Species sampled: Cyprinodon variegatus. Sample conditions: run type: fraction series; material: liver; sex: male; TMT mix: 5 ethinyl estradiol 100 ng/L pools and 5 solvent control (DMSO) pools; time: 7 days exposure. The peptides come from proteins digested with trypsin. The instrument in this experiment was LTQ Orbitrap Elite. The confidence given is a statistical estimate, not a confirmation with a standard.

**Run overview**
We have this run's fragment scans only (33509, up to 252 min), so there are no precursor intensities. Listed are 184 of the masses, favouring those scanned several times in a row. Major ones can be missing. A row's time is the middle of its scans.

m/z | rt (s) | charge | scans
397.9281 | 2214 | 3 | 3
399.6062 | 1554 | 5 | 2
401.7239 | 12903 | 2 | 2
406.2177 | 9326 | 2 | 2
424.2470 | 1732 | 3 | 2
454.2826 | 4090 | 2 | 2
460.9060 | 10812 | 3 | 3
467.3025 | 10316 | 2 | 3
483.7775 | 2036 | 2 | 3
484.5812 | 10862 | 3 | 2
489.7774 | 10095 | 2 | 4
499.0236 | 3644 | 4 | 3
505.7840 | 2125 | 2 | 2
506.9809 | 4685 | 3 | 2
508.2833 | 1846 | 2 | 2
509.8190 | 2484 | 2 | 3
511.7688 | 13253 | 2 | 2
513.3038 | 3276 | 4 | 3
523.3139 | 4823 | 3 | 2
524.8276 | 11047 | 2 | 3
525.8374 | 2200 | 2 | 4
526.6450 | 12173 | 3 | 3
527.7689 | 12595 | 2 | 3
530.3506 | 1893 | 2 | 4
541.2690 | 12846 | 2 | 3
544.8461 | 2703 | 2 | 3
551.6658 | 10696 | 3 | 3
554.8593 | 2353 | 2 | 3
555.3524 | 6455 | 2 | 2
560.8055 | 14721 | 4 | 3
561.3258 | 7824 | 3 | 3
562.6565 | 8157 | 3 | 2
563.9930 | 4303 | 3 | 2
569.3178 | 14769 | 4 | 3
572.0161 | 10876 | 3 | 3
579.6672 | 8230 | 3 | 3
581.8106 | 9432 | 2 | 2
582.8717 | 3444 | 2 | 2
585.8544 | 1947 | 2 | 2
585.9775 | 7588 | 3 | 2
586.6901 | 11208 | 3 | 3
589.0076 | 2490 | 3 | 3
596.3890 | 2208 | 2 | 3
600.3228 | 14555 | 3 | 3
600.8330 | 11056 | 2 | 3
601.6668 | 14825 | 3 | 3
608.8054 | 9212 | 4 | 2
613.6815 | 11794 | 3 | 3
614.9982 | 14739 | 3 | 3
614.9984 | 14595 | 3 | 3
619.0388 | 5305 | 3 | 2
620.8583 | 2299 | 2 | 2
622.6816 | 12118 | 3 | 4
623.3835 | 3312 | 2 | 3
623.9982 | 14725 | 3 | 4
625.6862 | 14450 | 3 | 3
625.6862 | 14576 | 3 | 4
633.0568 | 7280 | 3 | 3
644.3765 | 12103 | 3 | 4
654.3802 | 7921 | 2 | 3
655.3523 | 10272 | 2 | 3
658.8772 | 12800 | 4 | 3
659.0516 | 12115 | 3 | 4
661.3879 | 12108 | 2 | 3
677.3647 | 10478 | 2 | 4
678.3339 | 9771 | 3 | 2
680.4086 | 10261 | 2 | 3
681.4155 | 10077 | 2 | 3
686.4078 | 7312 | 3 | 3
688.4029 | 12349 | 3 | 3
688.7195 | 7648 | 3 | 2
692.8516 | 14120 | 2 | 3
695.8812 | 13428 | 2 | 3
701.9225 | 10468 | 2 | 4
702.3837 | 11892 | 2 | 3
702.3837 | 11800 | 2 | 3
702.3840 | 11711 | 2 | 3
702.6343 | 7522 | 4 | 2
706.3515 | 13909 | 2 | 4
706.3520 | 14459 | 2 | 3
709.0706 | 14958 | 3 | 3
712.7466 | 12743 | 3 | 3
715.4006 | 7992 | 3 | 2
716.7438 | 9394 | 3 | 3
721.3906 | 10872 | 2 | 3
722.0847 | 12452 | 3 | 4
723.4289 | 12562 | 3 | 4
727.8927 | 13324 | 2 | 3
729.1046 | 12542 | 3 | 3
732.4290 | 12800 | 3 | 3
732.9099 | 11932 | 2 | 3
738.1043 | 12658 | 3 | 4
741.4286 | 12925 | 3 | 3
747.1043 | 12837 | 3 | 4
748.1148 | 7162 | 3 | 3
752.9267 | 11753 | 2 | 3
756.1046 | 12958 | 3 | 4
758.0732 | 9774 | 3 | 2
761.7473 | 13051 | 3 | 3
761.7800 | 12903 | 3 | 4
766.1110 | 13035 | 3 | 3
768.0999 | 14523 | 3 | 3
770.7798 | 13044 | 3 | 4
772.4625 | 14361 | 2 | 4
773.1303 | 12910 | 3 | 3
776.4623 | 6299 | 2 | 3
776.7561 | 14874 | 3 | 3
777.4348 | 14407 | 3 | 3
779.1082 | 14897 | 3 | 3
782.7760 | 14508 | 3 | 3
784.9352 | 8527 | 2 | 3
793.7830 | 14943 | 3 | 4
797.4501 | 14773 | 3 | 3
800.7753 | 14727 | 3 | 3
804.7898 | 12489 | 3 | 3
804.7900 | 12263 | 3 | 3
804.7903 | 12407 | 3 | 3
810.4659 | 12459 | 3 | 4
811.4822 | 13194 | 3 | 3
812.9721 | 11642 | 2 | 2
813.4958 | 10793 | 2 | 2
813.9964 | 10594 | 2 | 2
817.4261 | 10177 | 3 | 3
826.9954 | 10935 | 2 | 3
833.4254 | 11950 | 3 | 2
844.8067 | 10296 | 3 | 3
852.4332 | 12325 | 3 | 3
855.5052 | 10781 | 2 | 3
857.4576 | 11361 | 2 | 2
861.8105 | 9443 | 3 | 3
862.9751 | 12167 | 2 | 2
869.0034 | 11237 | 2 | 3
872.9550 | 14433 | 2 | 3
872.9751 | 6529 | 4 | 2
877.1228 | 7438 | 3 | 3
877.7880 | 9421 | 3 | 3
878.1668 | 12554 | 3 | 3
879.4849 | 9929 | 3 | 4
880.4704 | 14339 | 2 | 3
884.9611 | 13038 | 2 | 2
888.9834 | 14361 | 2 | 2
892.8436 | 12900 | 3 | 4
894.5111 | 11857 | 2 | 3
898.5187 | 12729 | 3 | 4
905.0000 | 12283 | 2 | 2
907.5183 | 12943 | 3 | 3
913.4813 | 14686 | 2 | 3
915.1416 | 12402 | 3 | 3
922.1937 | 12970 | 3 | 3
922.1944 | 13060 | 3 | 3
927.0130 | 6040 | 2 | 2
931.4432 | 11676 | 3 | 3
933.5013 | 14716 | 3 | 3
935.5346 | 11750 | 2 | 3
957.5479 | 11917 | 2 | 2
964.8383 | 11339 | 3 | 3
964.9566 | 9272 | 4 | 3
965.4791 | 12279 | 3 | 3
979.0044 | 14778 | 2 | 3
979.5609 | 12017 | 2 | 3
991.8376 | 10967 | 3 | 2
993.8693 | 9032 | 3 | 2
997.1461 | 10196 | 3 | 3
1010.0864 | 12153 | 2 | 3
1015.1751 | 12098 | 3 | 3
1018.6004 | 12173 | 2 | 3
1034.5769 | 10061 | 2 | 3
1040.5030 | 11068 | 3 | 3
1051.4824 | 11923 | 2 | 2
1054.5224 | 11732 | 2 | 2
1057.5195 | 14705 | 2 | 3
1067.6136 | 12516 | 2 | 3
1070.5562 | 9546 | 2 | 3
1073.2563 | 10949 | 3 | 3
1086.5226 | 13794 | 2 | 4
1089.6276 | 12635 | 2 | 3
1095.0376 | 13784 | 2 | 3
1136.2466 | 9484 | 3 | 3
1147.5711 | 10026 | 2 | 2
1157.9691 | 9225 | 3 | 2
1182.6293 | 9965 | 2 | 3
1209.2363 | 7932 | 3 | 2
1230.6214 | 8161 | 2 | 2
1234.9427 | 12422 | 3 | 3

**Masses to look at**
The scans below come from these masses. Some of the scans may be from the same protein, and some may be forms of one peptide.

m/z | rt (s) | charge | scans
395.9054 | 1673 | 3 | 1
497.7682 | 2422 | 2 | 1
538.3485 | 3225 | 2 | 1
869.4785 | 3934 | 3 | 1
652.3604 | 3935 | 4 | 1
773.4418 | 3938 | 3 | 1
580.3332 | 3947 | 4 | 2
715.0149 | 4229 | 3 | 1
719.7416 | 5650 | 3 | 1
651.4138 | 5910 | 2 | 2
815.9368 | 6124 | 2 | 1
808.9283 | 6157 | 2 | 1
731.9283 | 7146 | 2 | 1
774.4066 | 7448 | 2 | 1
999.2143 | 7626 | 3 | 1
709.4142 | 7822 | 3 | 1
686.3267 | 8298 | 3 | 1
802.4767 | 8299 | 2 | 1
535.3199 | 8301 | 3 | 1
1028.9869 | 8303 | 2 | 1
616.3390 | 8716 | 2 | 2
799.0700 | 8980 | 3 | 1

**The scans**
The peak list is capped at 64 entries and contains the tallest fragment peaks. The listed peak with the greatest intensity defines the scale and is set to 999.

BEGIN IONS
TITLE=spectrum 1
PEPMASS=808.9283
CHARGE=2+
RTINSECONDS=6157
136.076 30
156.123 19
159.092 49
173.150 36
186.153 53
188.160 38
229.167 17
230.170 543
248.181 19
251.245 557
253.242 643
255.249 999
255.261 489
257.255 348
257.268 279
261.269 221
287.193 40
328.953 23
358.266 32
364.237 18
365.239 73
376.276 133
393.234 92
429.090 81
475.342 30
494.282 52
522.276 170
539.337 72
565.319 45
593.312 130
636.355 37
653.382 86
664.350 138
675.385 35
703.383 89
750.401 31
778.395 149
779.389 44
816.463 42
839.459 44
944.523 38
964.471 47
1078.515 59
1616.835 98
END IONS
Matched peaks: 376.276 y1; 539.337 y2; 653.382 y3; 839.459 y4; 393.234 b1; 522.276 b2; 593.312 b3; 664.350 b4; 778.395 b5; 964.471 b6; 1078.515 b7; 358.266 y1-H2O; 636.355 y3-NH3; 365.239 a1; 494.282 a2; 565.319 a3; 750.401 a5; 136.076 immonium Y; 159.092 immonium W; 230.170 cleaved tag
Hits:
  (+229.16)-YEAANWNYK(+229.16) (confidence 99%)

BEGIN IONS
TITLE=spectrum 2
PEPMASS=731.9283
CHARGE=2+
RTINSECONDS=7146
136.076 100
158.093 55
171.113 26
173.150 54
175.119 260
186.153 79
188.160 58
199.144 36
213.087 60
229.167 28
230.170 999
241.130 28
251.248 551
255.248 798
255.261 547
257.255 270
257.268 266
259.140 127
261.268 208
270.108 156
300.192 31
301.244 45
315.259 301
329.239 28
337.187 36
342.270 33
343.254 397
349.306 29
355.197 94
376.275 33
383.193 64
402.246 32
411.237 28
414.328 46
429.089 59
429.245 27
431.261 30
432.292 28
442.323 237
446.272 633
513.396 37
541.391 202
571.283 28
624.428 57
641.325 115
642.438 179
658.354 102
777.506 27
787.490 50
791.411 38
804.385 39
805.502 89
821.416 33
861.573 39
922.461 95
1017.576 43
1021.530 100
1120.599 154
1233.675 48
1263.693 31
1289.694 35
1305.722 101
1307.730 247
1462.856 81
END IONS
Matched peaks: 175.119 y1; 446.272 y4; 658.354 y6; 821.416 y7; 922.461 y8; 1021.530 y9; 1120.599 y10; 343.254 b1; 442.323 b2; 541.391 b3; 642.438 b4; 805.502 b5; 1017.576 b7; 158.093 y1-NH3; 259.140 y2-NH3; 429.245 y4-NH3; 641.325 y6-NH3; 804.385 y7-NH3; 624.428 b4-H2O; 787.490 b5-H2O; 315.259 a1; 414.328 a2; 513.396 a3; 777.506 a5; 1462.856 prec; 270.108 int. PDG; 300.192 int. VVT; 383.193 int. PDGL; 136.076 immonium Y; 230.170 cleaved tag
Hits:
  (+229.16)-IVVTYPDGLTR (confidence 99%)

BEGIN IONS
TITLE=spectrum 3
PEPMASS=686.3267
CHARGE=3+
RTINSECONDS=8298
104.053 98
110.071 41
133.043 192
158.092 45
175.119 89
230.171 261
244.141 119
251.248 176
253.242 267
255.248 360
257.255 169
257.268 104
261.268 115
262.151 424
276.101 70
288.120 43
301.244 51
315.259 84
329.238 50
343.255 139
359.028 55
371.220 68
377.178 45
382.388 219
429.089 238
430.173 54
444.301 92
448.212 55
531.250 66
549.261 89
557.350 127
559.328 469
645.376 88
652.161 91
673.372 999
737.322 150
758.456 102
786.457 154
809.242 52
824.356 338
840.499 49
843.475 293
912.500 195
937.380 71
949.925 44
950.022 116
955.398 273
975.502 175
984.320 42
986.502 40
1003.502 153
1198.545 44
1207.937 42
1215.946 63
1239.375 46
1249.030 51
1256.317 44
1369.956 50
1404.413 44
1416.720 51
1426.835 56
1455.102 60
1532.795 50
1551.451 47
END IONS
Matched peaks: 175.119 y1; 262.151 y2; 377.178 y3; 448.212 y4; 549.261 y5; 737.322 y7; 824.356 y8; 955.398 y9; 343.255 b1; 444.301 b2; 559.328 b3; 673.372 b4; 786.457 b5; 843.475 b6; 1003.502 b7; 158.092 y1-NH3; 244.141 y2-H2O; 531.250 y5-H2O; 937.380 y9-H2O; 315.259 a1; 645.376 a4; 758.456 a5; 276.101 int. MSG; 288.120 int. TAD; 104.053 immonium M; 133.043 immonium C(cam); 230.171 cleaved tag
Hits:
  (+229.16)-ITDNIGC(+57.02)VMSGMTADSR (confidence 99%)

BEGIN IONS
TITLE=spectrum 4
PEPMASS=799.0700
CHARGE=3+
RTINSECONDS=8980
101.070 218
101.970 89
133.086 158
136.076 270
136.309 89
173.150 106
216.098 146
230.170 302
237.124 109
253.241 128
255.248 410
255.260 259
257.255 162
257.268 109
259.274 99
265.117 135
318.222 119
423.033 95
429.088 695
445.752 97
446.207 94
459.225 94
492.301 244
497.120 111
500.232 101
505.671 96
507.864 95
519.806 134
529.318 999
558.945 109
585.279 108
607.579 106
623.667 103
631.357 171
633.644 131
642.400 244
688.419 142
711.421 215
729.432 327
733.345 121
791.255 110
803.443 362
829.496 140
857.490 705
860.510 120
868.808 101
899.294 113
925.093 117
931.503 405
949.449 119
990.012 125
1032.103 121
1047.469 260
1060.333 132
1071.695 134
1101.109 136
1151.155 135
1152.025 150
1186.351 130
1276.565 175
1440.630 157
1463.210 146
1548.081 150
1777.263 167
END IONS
Matched peaks: 446.207 y4; 733.345 y6; 1047.469 y9; 1276.565 y11; 529.318 b3; 642.400 b4; 729.432 b5; 857.490 b6; 585.279 y5-NH3; 711.421 b5-H2O; 829.496 a6; 101.070 immonium Q; 136.076 immonium Y; 230.170 cleaved tag
Hits:
  (+229.16)-LADISQVYTQNAEMRPLGC(+57.02) (confidence 45%)
  (+229.16)-IADISQVYTQNAEMRPLGC(+57.02) (confidence 45%)

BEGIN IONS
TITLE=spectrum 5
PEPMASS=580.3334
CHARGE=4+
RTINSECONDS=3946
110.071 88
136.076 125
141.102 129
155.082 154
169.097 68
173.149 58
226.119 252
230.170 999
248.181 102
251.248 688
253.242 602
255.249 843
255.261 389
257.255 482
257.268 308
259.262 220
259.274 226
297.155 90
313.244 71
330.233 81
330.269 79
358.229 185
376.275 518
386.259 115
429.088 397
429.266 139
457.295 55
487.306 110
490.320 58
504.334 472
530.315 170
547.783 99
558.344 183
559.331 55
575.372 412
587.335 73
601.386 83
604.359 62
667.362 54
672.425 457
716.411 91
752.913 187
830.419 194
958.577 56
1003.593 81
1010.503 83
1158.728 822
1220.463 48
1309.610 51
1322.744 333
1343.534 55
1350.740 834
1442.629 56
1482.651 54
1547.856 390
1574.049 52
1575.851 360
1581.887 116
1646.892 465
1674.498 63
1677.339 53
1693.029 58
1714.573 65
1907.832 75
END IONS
Matched peaks: 376.275 y1; 504.334 y2; 575.372 y3; 672.425 y4; 358.229 b1; 429.266 b2; 530.315 b3; 587.335 b4; 830.419 b6; 1350.740 b8; 752.913 b10²⁺; 1575.851 b11; 1646.892 b12; 487.306 y2-NH3; 558.344 y3-NH3; 667.362 b8-NH3²⁺; 330.233 a1; 1322.744 a8; 1547.856 a11; 226.119 int. PGA; 297.155 int. PAQ; 136.076 immonium Y; 230.170 cleaved tag
Hits:
  (+229.16)-QATGQDYK(+229.16)PGAAPAQK(+229.16) (confidence 99%)

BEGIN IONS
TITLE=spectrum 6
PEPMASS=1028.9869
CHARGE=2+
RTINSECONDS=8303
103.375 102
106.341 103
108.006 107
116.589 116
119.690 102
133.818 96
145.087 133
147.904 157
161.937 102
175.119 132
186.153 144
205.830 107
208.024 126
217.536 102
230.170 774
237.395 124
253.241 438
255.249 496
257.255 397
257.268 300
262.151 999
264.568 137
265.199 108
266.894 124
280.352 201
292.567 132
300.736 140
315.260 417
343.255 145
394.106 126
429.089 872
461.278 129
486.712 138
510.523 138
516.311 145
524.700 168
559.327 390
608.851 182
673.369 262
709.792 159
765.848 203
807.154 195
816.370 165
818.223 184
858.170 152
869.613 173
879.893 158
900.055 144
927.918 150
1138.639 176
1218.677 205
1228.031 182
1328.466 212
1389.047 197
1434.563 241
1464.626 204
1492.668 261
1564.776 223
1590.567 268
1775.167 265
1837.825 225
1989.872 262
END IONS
The same neutral mass as scan 3, at another charge and at about the same time. The peaks in common include that scan's b1, b3, b4, y1 and y2.
Matched peaks: 175.119 y1; 262.151 y2; 343.255 b1; 559.327 b3; 673.369 b4; 315.260 a1; 230.170 cleaved tag
Hits:
  (+229.16)-ITDNIGC(+57.02)VMSGMTADSR (confidence 90%)

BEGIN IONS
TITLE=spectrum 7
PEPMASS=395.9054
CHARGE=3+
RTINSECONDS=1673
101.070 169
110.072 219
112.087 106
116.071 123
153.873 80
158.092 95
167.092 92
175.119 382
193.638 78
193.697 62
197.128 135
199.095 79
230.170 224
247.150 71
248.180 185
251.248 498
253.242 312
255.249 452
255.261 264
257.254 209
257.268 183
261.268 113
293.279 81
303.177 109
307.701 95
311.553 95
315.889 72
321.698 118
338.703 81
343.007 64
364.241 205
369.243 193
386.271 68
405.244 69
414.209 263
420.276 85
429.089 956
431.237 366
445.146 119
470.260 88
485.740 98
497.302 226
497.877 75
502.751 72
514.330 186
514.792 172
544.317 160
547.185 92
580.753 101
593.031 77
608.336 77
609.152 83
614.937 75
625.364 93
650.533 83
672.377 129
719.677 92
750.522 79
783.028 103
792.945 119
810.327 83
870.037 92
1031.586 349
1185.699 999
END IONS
Matched peaks: 175.119 y1; 303.177 y2; 431.237 y3; 544.317 y4; 672.377 y5; 386.271 b1; 193.638 b1²⁺; 514.330 b2; 321.698 b3²⁺; 158.092 y1-NH3; 414.209 y3-NH3; 497.302 b2-NH3; 625.364 b3-NH3; 1185.699 prec; 101.070 immonium Q; 112.087 immonium R-NH3; 230.170 cleaved tag
Hits:
  (+229.16)-RQQIQQR (confidence 95%)

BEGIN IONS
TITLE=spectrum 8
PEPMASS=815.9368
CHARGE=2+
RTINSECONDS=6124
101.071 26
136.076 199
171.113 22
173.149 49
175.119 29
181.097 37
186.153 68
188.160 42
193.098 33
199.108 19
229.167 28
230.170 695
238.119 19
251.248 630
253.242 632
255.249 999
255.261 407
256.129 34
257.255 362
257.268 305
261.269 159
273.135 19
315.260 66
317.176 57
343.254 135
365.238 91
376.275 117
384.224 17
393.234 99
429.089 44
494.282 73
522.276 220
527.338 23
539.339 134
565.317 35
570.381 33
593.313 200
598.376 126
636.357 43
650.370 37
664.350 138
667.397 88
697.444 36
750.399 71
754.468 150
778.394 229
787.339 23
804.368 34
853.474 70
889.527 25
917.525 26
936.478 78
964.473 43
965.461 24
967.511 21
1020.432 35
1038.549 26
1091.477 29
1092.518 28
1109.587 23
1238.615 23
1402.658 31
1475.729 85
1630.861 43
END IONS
Matched peaks: 376.275 y1; 539.339 y2; 667.397 y3; 853.474 y4; 967.511 y5; 1038.549 y6; 1109.587 y7; 393.234 b1; 522.276 b2; 593.313 b3; 664.350 b4; 778.394 b5; 964.473 b6; 1092.518 b7; 650.370 y3-NH3; 365.238 a1; 494.282 a2; 565.317 a3; 636.357 a4; 750.399 a5; 936.478 a6; 1630.861 prec; 101.071 immonium Q; 136.076 immonium Y; 230.170 cleaved tag
Hits:
  (+229.16)-YEAANWQYK(+229.16) (confidence 99%)

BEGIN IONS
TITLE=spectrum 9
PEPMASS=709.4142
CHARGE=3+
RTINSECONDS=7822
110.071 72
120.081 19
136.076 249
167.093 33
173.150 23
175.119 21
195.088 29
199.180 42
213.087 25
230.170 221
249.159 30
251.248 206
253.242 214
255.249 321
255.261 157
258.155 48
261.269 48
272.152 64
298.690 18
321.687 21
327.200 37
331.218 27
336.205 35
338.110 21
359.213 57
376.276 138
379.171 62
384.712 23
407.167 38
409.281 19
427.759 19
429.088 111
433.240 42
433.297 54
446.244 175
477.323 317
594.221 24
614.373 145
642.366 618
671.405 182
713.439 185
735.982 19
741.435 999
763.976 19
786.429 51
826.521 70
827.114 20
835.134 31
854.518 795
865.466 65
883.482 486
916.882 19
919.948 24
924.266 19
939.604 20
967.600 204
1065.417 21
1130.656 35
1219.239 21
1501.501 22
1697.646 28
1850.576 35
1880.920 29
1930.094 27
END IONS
Matched peaks: 376.276 y1; 477.323 y2; 671.405 y4; 336.205 y4²⁺; 786.429 y5; 883.482 y6; 359.213 b1; 446.244 b2; 642.366 b4; 741.435 b5; 854.518 b6; 967.600 b7; 1130.656 b8; 298.690 y3-H2O²⁺; 327.200 y4-H2O²⁺; 384.712 y5-H2O²⁺; 865.466 y6-H2O; 433.240 y6-H2O²⁺; 331.218 a1; 614.373 a4; 713.439 a5; 826.521 a6; 939.604 a7; 167.093 int. GH-CO; 195.088 int. GH; 213.087 int. PD; 407.167 int. PDGH; 409.281 int. PVVL; 110.071 immonium H; 136.076 immonium Y; 230.170 cleaved tag
Hits:
  (+229.16)-ESPVVLIYIPDGHTK(+229.16) (confidence 99%)

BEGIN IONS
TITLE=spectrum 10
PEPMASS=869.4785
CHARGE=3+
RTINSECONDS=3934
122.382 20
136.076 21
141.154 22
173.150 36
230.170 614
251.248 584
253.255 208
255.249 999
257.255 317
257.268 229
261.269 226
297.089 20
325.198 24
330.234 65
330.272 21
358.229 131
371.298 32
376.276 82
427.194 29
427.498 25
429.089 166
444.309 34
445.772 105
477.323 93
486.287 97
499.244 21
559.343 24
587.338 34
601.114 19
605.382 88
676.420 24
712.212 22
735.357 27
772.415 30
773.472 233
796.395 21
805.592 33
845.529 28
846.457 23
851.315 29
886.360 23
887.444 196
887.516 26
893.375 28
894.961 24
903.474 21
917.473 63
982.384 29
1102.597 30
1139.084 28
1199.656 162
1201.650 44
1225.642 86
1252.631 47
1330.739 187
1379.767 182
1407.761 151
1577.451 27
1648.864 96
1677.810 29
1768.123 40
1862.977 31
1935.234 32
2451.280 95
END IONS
Matched peaks: 376.276 y1; 477.323 y2; 605.382 y3; 676.420 y4; 773.472 y5; 887.516 y6; 1102.597 y9; 1199.656 y10; 358.229 b1; 486.287 b2; 587.338 b3; 772.415 b5; 887.444 b6; 1407.761 b8; 1648.864 b11; 917.473 b13²⁺; 330.234 a1; 559.343 a3; 1379.767 a8; 427.194 int. PGSAN; 136.076 immonium Y; 230.170 cleaved tag
Hits:
  (+229.16)-QQTGQDYK(+229.16)PGSANPAQTK(+229.16) (confidence 99%)

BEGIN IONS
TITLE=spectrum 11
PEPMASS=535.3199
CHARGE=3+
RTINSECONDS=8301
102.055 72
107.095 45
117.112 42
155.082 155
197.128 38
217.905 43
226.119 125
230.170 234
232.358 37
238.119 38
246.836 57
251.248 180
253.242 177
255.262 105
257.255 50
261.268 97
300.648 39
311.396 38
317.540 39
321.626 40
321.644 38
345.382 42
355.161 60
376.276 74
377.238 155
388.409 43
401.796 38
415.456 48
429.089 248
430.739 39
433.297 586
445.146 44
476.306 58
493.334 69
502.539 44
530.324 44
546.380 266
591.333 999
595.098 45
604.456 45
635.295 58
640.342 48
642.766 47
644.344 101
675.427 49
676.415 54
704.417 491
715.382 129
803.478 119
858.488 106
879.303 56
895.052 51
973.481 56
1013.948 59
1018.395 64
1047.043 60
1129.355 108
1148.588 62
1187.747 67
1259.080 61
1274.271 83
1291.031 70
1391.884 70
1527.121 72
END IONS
Matched peaks: 376.276 y1; 433.297 y2; 546.380 y3; 675.427 y4; 803.478 y6; 377.238 b1; 476.306 b2; 591.333 b3; 704.417 b4; 858.488 b6; 155.082 int. PG; 226.119 int. PGA; 355.161 int. PGAE; 102.055 immonium E; 230.170 cleaved tag
Hits:
  (+229.16)-FVDLPGAEIGK(+229.16) (confidence 99%)

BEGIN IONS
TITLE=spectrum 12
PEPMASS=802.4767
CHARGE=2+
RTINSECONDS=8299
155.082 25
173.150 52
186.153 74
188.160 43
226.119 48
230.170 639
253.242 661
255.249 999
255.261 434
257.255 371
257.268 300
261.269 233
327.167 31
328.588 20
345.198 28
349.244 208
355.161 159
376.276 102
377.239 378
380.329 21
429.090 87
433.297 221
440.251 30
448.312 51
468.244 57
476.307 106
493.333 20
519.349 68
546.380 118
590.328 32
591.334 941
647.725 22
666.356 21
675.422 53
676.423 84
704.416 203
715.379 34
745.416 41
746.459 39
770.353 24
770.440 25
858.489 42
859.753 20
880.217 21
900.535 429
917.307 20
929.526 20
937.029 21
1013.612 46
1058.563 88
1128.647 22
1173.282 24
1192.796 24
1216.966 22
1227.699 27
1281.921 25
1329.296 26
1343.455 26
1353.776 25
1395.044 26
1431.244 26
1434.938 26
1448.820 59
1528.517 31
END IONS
Same neutral mass as scan 11, in a different charge state and at about the same time. The peaks in common include that scan's b2, b3, b4, b6, y1, y2, y3 and y4.
Matched peaks: 376.276 y1; 433.297 y2; 546.380 y3; 675.422 y4; 746.459 y5; 900.535 y7; 1013.612 y8; 1128.647 y9; 1227.699 y10; 377.239 b1; 476.307 b2; 591.334 b3; 704.416 b4; 858.489 b6; 929.526 b7; 1058.563 b8; 349.244 a1; 448.312 a2; 676.423 a4; 226.119 int. PGA; 355.161 int. PGAE; 468.244 int. PGAEI; 230.170 cleaved tag
Hits:
  (+229.16)-FVDLPGAEIGK(+229.16) (confidence 99%)

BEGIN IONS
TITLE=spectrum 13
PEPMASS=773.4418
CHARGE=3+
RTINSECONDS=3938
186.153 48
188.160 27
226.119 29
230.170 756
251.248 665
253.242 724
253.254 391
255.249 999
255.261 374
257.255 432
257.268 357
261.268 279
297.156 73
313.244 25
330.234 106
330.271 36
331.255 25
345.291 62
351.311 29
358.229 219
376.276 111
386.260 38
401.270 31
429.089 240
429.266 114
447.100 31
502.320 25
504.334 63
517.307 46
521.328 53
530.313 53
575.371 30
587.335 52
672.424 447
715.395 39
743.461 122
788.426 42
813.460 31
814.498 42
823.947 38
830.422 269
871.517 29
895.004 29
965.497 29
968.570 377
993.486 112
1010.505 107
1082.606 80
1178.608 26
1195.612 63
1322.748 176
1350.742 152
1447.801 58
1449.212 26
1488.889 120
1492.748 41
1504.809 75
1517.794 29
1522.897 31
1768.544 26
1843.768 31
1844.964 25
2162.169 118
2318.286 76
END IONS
The same neutral mass as scan 5, at another charge and at about the same time. Shared peaks include that scan's b3, b4, b6, b8, y1, y2, y3 and y4.
Matched peaks: 376.276 y1; 504.334 y2; 575.371 y3; 672.424 y4; 743.461 y5; 814.498 y6; 871.517 y7; 968.570 y8; 1488.889 y10; 895.004 y13²⁺; 358.229 b1; 429.266 b2; 530.313 b3; 587.335 b4; 715.395 b5; 830.422 b6; 993.486 b7; 1350.742 b8; 1447.801 b9; 1504.809 b10; 788.426 b11²⁺; 823.947 b12²⁺; 330.234 a1; 401.270 a2; 502.320 a3; 1322.748 a8; 226.119 int. PGA; 297.156 int. PAQ; 230.170 cleaved tag
Hits:
  (+229.16)-QATGQDYK(+229.16)PGAAPAQK(+229.16) (confidence 99%)

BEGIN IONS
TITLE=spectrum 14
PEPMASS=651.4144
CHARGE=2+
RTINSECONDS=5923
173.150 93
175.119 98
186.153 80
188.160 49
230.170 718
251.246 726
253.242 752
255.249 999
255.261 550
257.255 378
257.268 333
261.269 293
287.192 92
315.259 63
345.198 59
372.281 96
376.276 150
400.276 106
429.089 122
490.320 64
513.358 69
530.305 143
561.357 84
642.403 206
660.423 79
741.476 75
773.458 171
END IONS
Matched peaks: 376.276 y1; 490.320 y2; 561.357 y3; 660.423 y4; 287.192 b1; 400.276 b2; 513.358 b3; 642.403 b4; 741.476 b5; 372.281 a2; 230.170 cleaved tag
Hits:
  (+229.16)-GLIEVANK(+229.16) (confidence 99%)

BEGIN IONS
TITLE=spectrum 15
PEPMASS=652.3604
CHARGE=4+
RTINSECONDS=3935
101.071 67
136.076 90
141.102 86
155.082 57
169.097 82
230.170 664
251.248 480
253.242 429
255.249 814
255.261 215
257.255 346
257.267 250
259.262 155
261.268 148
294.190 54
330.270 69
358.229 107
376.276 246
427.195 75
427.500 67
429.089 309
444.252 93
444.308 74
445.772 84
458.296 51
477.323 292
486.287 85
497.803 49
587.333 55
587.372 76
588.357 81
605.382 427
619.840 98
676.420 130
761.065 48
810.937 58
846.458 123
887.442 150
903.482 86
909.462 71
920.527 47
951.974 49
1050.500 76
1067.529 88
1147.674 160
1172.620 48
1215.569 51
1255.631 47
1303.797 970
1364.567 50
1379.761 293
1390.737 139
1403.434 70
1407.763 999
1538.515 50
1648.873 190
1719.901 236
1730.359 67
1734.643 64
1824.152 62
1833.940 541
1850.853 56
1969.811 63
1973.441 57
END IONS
The same neutral mass as scan 10, in a different charge state and at about the same time. Shared peaks include scan 10's b3, b6, b8, b11, y1, y2, y3 and y4.
Matched peaks: 376.276 y1; 477.323 y2; 605.382 y3; 676.420 y4; 358.229 b1; 486.287 b2; 587.333 b3; 887.442 b6; 1050.500 b7; 1407.763 b8; 1648.873 b11; 1719.901 b12; 1833.940 b13; 587.372 y3-H2O; 588.357 y3-NH3; 294.190 y3-H2O²⁺; 1390.737 b8-NH3; 458.296 a2; 1379.761 a8; 427.195 int. PGSAN; 101.071 immonium Q; 136.076 immonium Y; 230.170 cleaved tag
Hits:
  (+229.16)-QQTGQDYK(+229.16)PGSANPAQTK(+229.16) (confidence 99%)

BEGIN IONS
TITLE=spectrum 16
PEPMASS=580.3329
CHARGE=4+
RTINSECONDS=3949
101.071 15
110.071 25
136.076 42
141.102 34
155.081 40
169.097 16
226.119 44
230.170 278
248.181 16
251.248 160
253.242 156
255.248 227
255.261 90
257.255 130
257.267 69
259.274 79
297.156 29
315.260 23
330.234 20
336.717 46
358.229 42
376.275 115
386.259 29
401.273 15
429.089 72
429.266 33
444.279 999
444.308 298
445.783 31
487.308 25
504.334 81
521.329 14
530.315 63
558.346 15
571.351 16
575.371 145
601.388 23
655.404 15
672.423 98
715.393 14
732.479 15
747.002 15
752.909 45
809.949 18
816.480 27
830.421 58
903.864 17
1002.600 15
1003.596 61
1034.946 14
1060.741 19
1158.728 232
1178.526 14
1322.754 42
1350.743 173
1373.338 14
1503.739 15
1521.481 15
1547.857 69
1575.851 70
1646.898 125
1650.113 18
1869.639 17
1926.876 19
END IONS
Same neutral mass as scan 13, in a different charge state and at about the same time. The peaks in common include scan 13's b3, b5, b6, b8, y1, y2, y3 and y4.
Matched peaks: 376.275 y1; 504.334 y2; 575.371 y3; 672.423 y4; 336.717 y4²⁺; 358.229 b1; 429.266 b2; 530.315 b3; 715.393 b5; 830.421 b6; 1350.743 b8; 752.909 b10²⁺; 1575.851 b11; 1646.898 b12; 487.308 y2-NH3; 558.346 y3-NH3; 655.404 y4-NH3; 330.234 a1; 401.273 a2; 1322.754 a8; 1547.857 a11; 226.119 int. PGA; 297.156 int. PAQ; 101.071 immonium Q; 136.076 immonium Y; 230.170 cleaved tag
Hits:
  (+229.16)-QATGQDYK(+229.16)PGAAPAQK(+229.16) (confidence 99%)

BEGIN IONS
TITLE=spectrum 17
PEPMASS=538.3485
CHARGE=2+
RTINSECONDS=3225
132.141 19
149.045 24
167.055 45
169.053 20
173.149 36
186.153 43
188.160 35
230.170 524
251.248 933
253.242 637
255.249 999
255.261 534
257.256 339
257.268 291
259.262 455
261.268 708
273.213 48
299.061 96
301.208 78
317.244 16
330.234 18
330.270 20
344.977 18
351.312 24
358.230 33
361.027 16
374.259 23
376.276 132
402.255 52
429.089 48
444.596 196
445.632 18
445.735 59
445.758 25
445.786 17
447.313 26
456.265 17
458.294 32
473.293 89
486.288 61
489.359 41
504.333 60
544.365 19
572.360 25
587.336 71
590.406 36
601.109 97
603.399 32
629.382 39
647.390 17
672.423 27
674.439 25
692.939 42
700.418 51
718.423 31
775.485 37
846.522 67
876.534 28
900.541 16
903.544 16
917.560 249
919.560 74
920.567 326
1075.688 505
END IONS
Matched peaks: 376.276 y1; 447.313 y2; 504.333 y3; 603.399 y4; 674.439 y5; 775.485 y6; 301.208 b1; 402.255 b2; 473.293 b3; 572.360 b4; 629.382 b5; 700.418 b6; 273.213 a1; 374.259 a2; 544.365 a4; 672.423 a6; 1075.688 prec; 230.170 cleaved tag
Hits:
  (+229.16)-ATAVGAK(+229.16) (confidence 90%)

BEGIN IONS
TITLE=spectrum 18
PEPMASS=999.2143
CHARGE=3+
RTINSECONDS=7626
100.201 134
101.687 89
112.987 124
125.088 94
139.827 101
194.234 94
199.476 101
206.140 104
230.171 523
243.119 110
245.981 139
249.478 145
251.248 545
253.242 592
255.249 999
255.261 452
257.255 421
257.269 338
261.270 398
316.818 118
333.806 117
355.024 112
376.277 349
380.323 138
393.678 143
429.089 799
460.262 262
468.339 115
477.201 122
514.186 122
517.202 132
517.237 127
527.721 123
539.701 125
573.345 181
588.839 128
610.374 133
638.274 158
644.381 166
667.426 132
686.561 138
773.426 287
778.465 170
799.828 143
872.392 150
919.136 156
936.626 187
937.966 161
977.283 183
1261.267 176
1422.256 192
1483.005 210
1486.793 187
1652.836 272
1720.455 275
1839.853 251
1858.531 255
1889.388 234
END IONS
Matched peaks: 376.277 y1; 610.374 y3; 778.465 y5; 460.262 b2; 573.345 b3; 644.381 b4; 773.426 b5; 230.171 cleaved tag
Hits:
  (+229.16)-TELAEPIAVRPTSETVMYPAYAK(+229.16) (confidence 90%)

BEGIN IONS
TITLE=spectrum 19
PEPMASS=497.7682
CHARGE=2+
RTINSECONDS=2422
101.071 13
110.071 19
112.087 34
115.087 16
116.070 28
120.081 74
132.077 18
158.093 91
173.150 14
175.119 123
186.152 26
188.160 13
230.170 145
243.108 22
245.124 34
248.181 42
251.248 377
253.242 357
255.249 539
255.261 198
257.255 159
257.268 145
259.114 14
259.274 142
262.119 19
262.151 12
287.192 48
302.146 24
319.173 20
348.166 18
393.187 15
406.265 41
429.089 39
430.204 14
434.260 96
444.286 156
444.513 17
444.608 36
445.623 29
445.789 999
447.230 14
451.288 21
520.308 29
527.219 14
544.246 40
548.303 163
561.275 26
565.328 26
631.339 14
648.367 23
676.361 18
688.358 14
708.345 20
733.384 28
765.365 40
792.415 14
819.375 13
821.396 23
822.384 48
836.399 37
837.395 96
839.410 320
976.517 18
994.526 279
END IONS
Matched peaks: 175.119 y1; 262.151 y2; 319.173 y3; 447.230 y4; 561.275 y5; 708.345 y6; 287.192 b1; 434.260 b2; 548.303 b3; 676.361 b4; 733.384 b5; 158.093 y1-NH3; 245.124 y2-NH3; 302.146 y3-NH3; 430.204 y4-NH3; 544.246 y5-NH3; 406.265 a2; 520.308 a3; 648.367 a4; 994.526 prec; 101.071 immonium Q; 112.087 immonium R-NH3; 120.081 immonium F; 230.170 cleaved tag
Hits:
  (+229.16)-GFNQGSR (confidence 99%)

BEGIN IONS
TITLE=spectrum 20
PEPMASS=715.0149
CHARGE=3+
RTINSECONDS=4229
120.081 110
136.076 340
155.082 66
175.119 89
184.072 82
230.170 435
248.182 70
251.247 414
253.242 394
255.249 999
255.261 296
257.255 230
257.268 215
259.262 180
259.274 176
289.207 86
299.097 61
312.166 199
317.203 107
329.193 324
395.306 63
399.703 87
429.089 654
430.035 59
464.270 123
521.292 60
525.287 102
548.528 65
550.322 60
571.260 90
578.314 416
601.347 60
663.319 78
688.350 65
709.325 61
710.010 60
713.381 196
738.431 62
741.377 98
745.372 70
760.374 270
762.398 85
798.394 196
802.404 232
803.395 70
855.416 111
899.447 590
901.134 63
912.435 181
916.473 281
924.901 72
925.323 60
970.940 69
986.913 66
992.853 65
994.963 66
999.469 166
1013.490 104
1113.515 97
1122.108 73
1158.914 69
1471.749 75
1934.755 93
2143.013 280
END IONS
Matched peaks: 175.119 y1; 329.193 y3; 762.398 y7; 916.473 y9; 317.203 b1; 464.270 b2; 521.292 b3; 578.314 b4; 741.377 b5; 798.394 b6; 855.416 b7; 912.435 b8; 999.469 b9; 1113.515 b10; 312.166 y3-NH3; 525.287 y5-NH3; 688.350 y6-NH3; 745.372 y7-NH3; 802.404 y8-NH3; 899.447 y9-NH3; 1013.490 y10-NH3; 289.207 a1; 550.322 a4; 713.381 a5; 2143.013 prec; 120.081 immonium F; 136.076 immonium Y; 230.170 cleaved tag
Hits:
  (+229.16)-SFGGYGGGSNNPGGYGRPGR (confidence 99%)

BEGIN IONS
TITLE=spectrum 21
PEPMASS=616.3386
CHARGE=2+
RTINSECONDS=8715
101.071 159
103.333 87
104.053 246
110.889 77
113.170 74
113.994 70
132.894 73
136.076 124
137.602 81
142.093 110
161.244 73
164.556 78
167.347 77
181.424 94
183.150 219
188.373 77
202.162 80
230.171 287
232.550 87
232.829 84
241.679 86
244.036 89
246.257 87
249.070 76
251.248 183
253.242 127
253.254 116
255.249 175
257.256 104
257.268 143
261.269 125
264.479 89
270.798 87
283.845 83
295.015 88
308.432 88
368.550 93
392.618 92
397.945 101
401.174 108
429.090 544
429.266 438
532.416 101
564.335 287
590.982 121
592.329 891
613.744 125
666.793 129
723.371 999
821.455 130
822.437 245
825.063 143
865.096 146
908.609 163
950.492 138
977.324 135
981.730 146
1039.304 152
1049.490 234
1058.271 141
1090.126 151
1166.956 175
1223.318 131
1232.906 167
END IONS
Matched peaks: none
Hits: unknown

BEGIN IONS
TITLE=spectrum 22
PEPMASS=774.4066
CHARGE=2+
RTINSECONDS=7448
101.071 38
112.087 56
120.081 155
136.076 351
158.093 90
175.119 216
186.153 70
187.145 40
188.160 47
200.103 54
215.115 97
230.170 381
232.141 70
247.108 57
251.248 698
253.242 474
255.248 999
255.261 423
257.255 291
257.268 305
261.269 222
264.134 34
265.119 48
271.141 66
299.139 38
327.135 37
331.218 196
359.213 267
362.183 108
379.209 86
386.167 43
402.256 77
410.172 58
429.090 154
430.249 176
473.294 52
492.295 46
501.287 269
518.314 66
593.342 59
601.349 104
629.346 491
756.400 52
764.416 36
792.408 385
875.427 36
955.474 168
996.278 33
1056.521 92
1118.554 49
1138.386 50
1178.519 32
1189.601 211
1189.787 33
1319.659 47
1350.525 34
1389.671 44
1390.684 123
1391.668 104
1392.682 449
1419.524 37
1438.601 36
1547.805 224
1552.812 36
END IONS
Matched peaks: 175.119 y1; 232.141 y2; 379.209 y3; 492.295 y4; 593.342 y5; 756.400 y6; 1118.554 y9; 1189.601 y10; 359.213 b1; 430.249 b2; 501.287 b3; 629.346 b4; 792.408 b5; 955.474 b6; 1056.521 b7; 158.093 y1-NH3; 215.115 y2-NH3; 362.183 y3-NH3; 331.218 a1; 402.256 a2; 473.294 a3; 601.349 a4; 764.416 a5; 1547.805 prec; 271.141 int. AAQ; 101.071 immonium Q; 112.087 immonium R-NH3; 120.081 immonium F; 136.076 immonium Y; 230.170 cleaved tag
Hits:
  (+229.16)-EAAQYYTLFGR (confidence 99%)

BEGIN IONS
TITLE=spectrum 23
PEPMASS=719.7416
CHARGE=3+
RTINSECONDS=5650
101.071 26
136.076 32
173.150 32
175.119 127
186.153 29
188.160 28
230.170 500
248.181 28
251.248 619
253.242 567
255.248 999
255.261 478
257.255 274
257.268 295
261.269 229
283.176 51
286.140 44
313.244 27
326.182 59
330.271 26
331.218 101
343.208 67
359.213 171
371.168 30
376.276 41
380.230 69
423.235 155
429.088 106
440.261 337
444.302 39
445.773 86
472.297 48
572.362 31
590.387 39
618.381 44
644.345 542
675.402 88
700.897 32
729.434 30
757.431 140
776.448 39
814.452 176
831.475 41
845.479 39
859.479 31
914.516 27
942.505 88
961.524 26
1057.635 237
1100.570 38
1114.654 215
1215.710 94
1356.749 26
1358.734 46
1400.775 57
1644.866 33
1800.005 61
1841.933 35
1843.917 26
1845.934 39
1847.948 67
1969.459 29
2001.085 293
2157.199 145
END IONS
Matched peaks: 175.119 y1; 343.208 y3; 440.261 y4; 1057.635 y7; 1114.654 y8; 1215.710 y9; 1400.775 y11; 700.897 y11²⁺; 359.213 b1; 472.297 b2; 644.345 b4; 757.431 b5; 814.452 b6; 942.505 b7; 1100.570 b9; 859.479 b12²⁺; 326.182 y3-NH3; 423.235 y4-NH3; 331.218 a1; 444.302 a2; 729.434 a5; 914.516 a7; 2157.199 prec; 286.140 int. IGD; 618.381 int. PYK(+229.16); 675.402 int. GPYK(+229.16); 101.071 immonium Q; 136.076 immonium Y; 230.170 cleaved tag
Hits:
  (+229.16)-EIGDLGQTGPYK(+229.16)PPAR (confidence 99%)

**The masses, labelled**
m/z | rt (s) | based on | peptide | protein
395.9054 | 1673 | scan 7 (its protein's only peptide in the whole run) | (+229.16)-RQQIQQR | Uncharacterized protein (A0A3Q2DAV9) (rests on one peptide)
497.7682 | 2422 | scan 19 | (+229.16)-GFNQGSR | Heterogeneous nuclear ribonucleoprotein A1a (A0A3Q2CX48)
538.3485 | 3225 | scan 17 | (+229.16)-ATAVGAK(+229.16) | a variant or close relative of Proteasome subunit alpha type (A0A3Q2CV74)
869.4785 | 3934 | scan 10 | (+229.16)-QQTGQDYK(+229.16)PGSANPAQTK(+229.16) | Bifunctional glutamate/proline--tRNA ligase (A0A3Q2GC26)
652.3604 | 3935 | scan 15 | (+229.16)-QQTGQDYK(+229.16)PGSANPAQTK(+229.16) | Bifunctional glutamate/proline--tRNA ligase (A0A3Q2GC26)
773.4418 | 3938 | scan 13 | (+229.16)-QATGQDYK(+229.16)PGAAPAQK(+229.16) | Bifunctional glutamate/proline--tRNA ligase (A0A3Q2GC26)
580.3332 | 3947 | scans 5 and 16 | (+229.16)-QATGQDYK(+229.16)PGAAPAQK(+229.16) | Bifunctional glutamate/proline--tRNA ligase (A0A3Q2GC26)
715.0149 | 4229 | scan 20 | (+229.16)-SFGGYGGGSNNPGGYGRPGR | Heterogeneous nuclear ribonucleoprotein A1a (A0A3Q2CX48)
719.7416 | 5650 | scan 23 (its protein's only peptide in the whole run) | (+229.16)-EIGDLGQTGPYK(+229.16)PPAR | Mitochondrial import inner membrane translocase subunit TIM44 (A0A3Q2EG97) (rests on one peptide)
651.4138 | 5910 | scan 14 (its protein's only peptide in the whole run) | (+229.16)-GLIEVANK(+229.16) | Kinectin 1 (A0A3Q2DIB4) (rests on one peptide)
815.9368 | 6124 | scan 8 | (+229.16)-YEAANWQYK(+229.16) | Proteasome subunit alpha type (A0A3Q2CV74)
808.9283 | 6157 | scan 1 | (+229.16)-YEAANWNYK(+229.16) | a variant or close relative of Proteasome subunit alpha type (A0A3Q2CV74)
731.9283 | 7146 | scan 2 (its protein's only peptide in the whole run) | (+229.16)-IVVTYPDGLTR | Cell adhesion molecule 1 (A0A3Q2EFC9) (rests on one peptide)
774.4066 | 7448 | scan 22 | (+229.16)-EAAQYYTLFGR | Bifunctional glutamate/proline--tRNA ligase (A0A3Q2GC26)
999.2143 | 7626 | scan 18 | (+229.16)-TELAEPIAVRPTSETVMYPAYAK(+229.16) | Bifunctional glutamate/proline--tRNA ligase (A0A3Q2GC26)
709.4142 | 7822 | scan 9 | (+229.16)-ESPVVLIYIPDGHTK(+229.16) | Bifunctional glutamate/proline--tRNA ligase (A0A3Q2GC26)
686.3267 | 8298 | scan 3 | (+229.16)-ITDNIGC(+57.02)VMSGMTADSR | Proteasome subunit alpha type (A0A3Q2CV74)
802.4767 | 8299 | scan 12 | (+229.16)-FVDLPGAEIGK(+229.16) | Bifunctional glutamate/proline--tRNA ligase (A0A3Q2GC26)
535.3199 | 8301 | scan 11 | (+229.16)-FVDLPGAEIGK(+229.16) | Bifunctional glutamate/proline--tRNA ligase (A0A3Q2GC26)
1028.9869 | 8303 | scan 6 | (+229.16)-ITDNIGC(+57.02)VMSGMTADSR | Proteasome subunit alpha type (A0A3Q2CV74)
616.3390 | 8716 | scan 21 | unknown | -
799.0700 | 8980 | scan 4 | (+229.16)-LADISQVYTQNAEMRPLGC(+57.02) (I or L uncertain) | Proteasome subunit alpha type (A0A3Q2CV74)

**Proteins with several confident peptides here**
- Scans 1, 3, 4, 6, 8 and 17: 5 peptides of Proteasome subunit alpha type (A0A3Q2CV74) or of its close relatives.
- Scans 5, 9, 10, 11, 12, 13, 15, 16, 18 and 22: 6 peptides of Bifunctional glutamate/proline--tRNA ligase (A0A3Q2GC26). These scans cover residues 166-176, 673-687, 840-855, 914-931, 1164-1186 and 1554-1564 of its 1566 residues.
- Scans 19 and 20: 2 peptides of Heterogeneous nuclear ribonucleoprotein A1a (A0A3Q2CX48). These scans cover residues 208-214 and 318-337 of its 338 residues.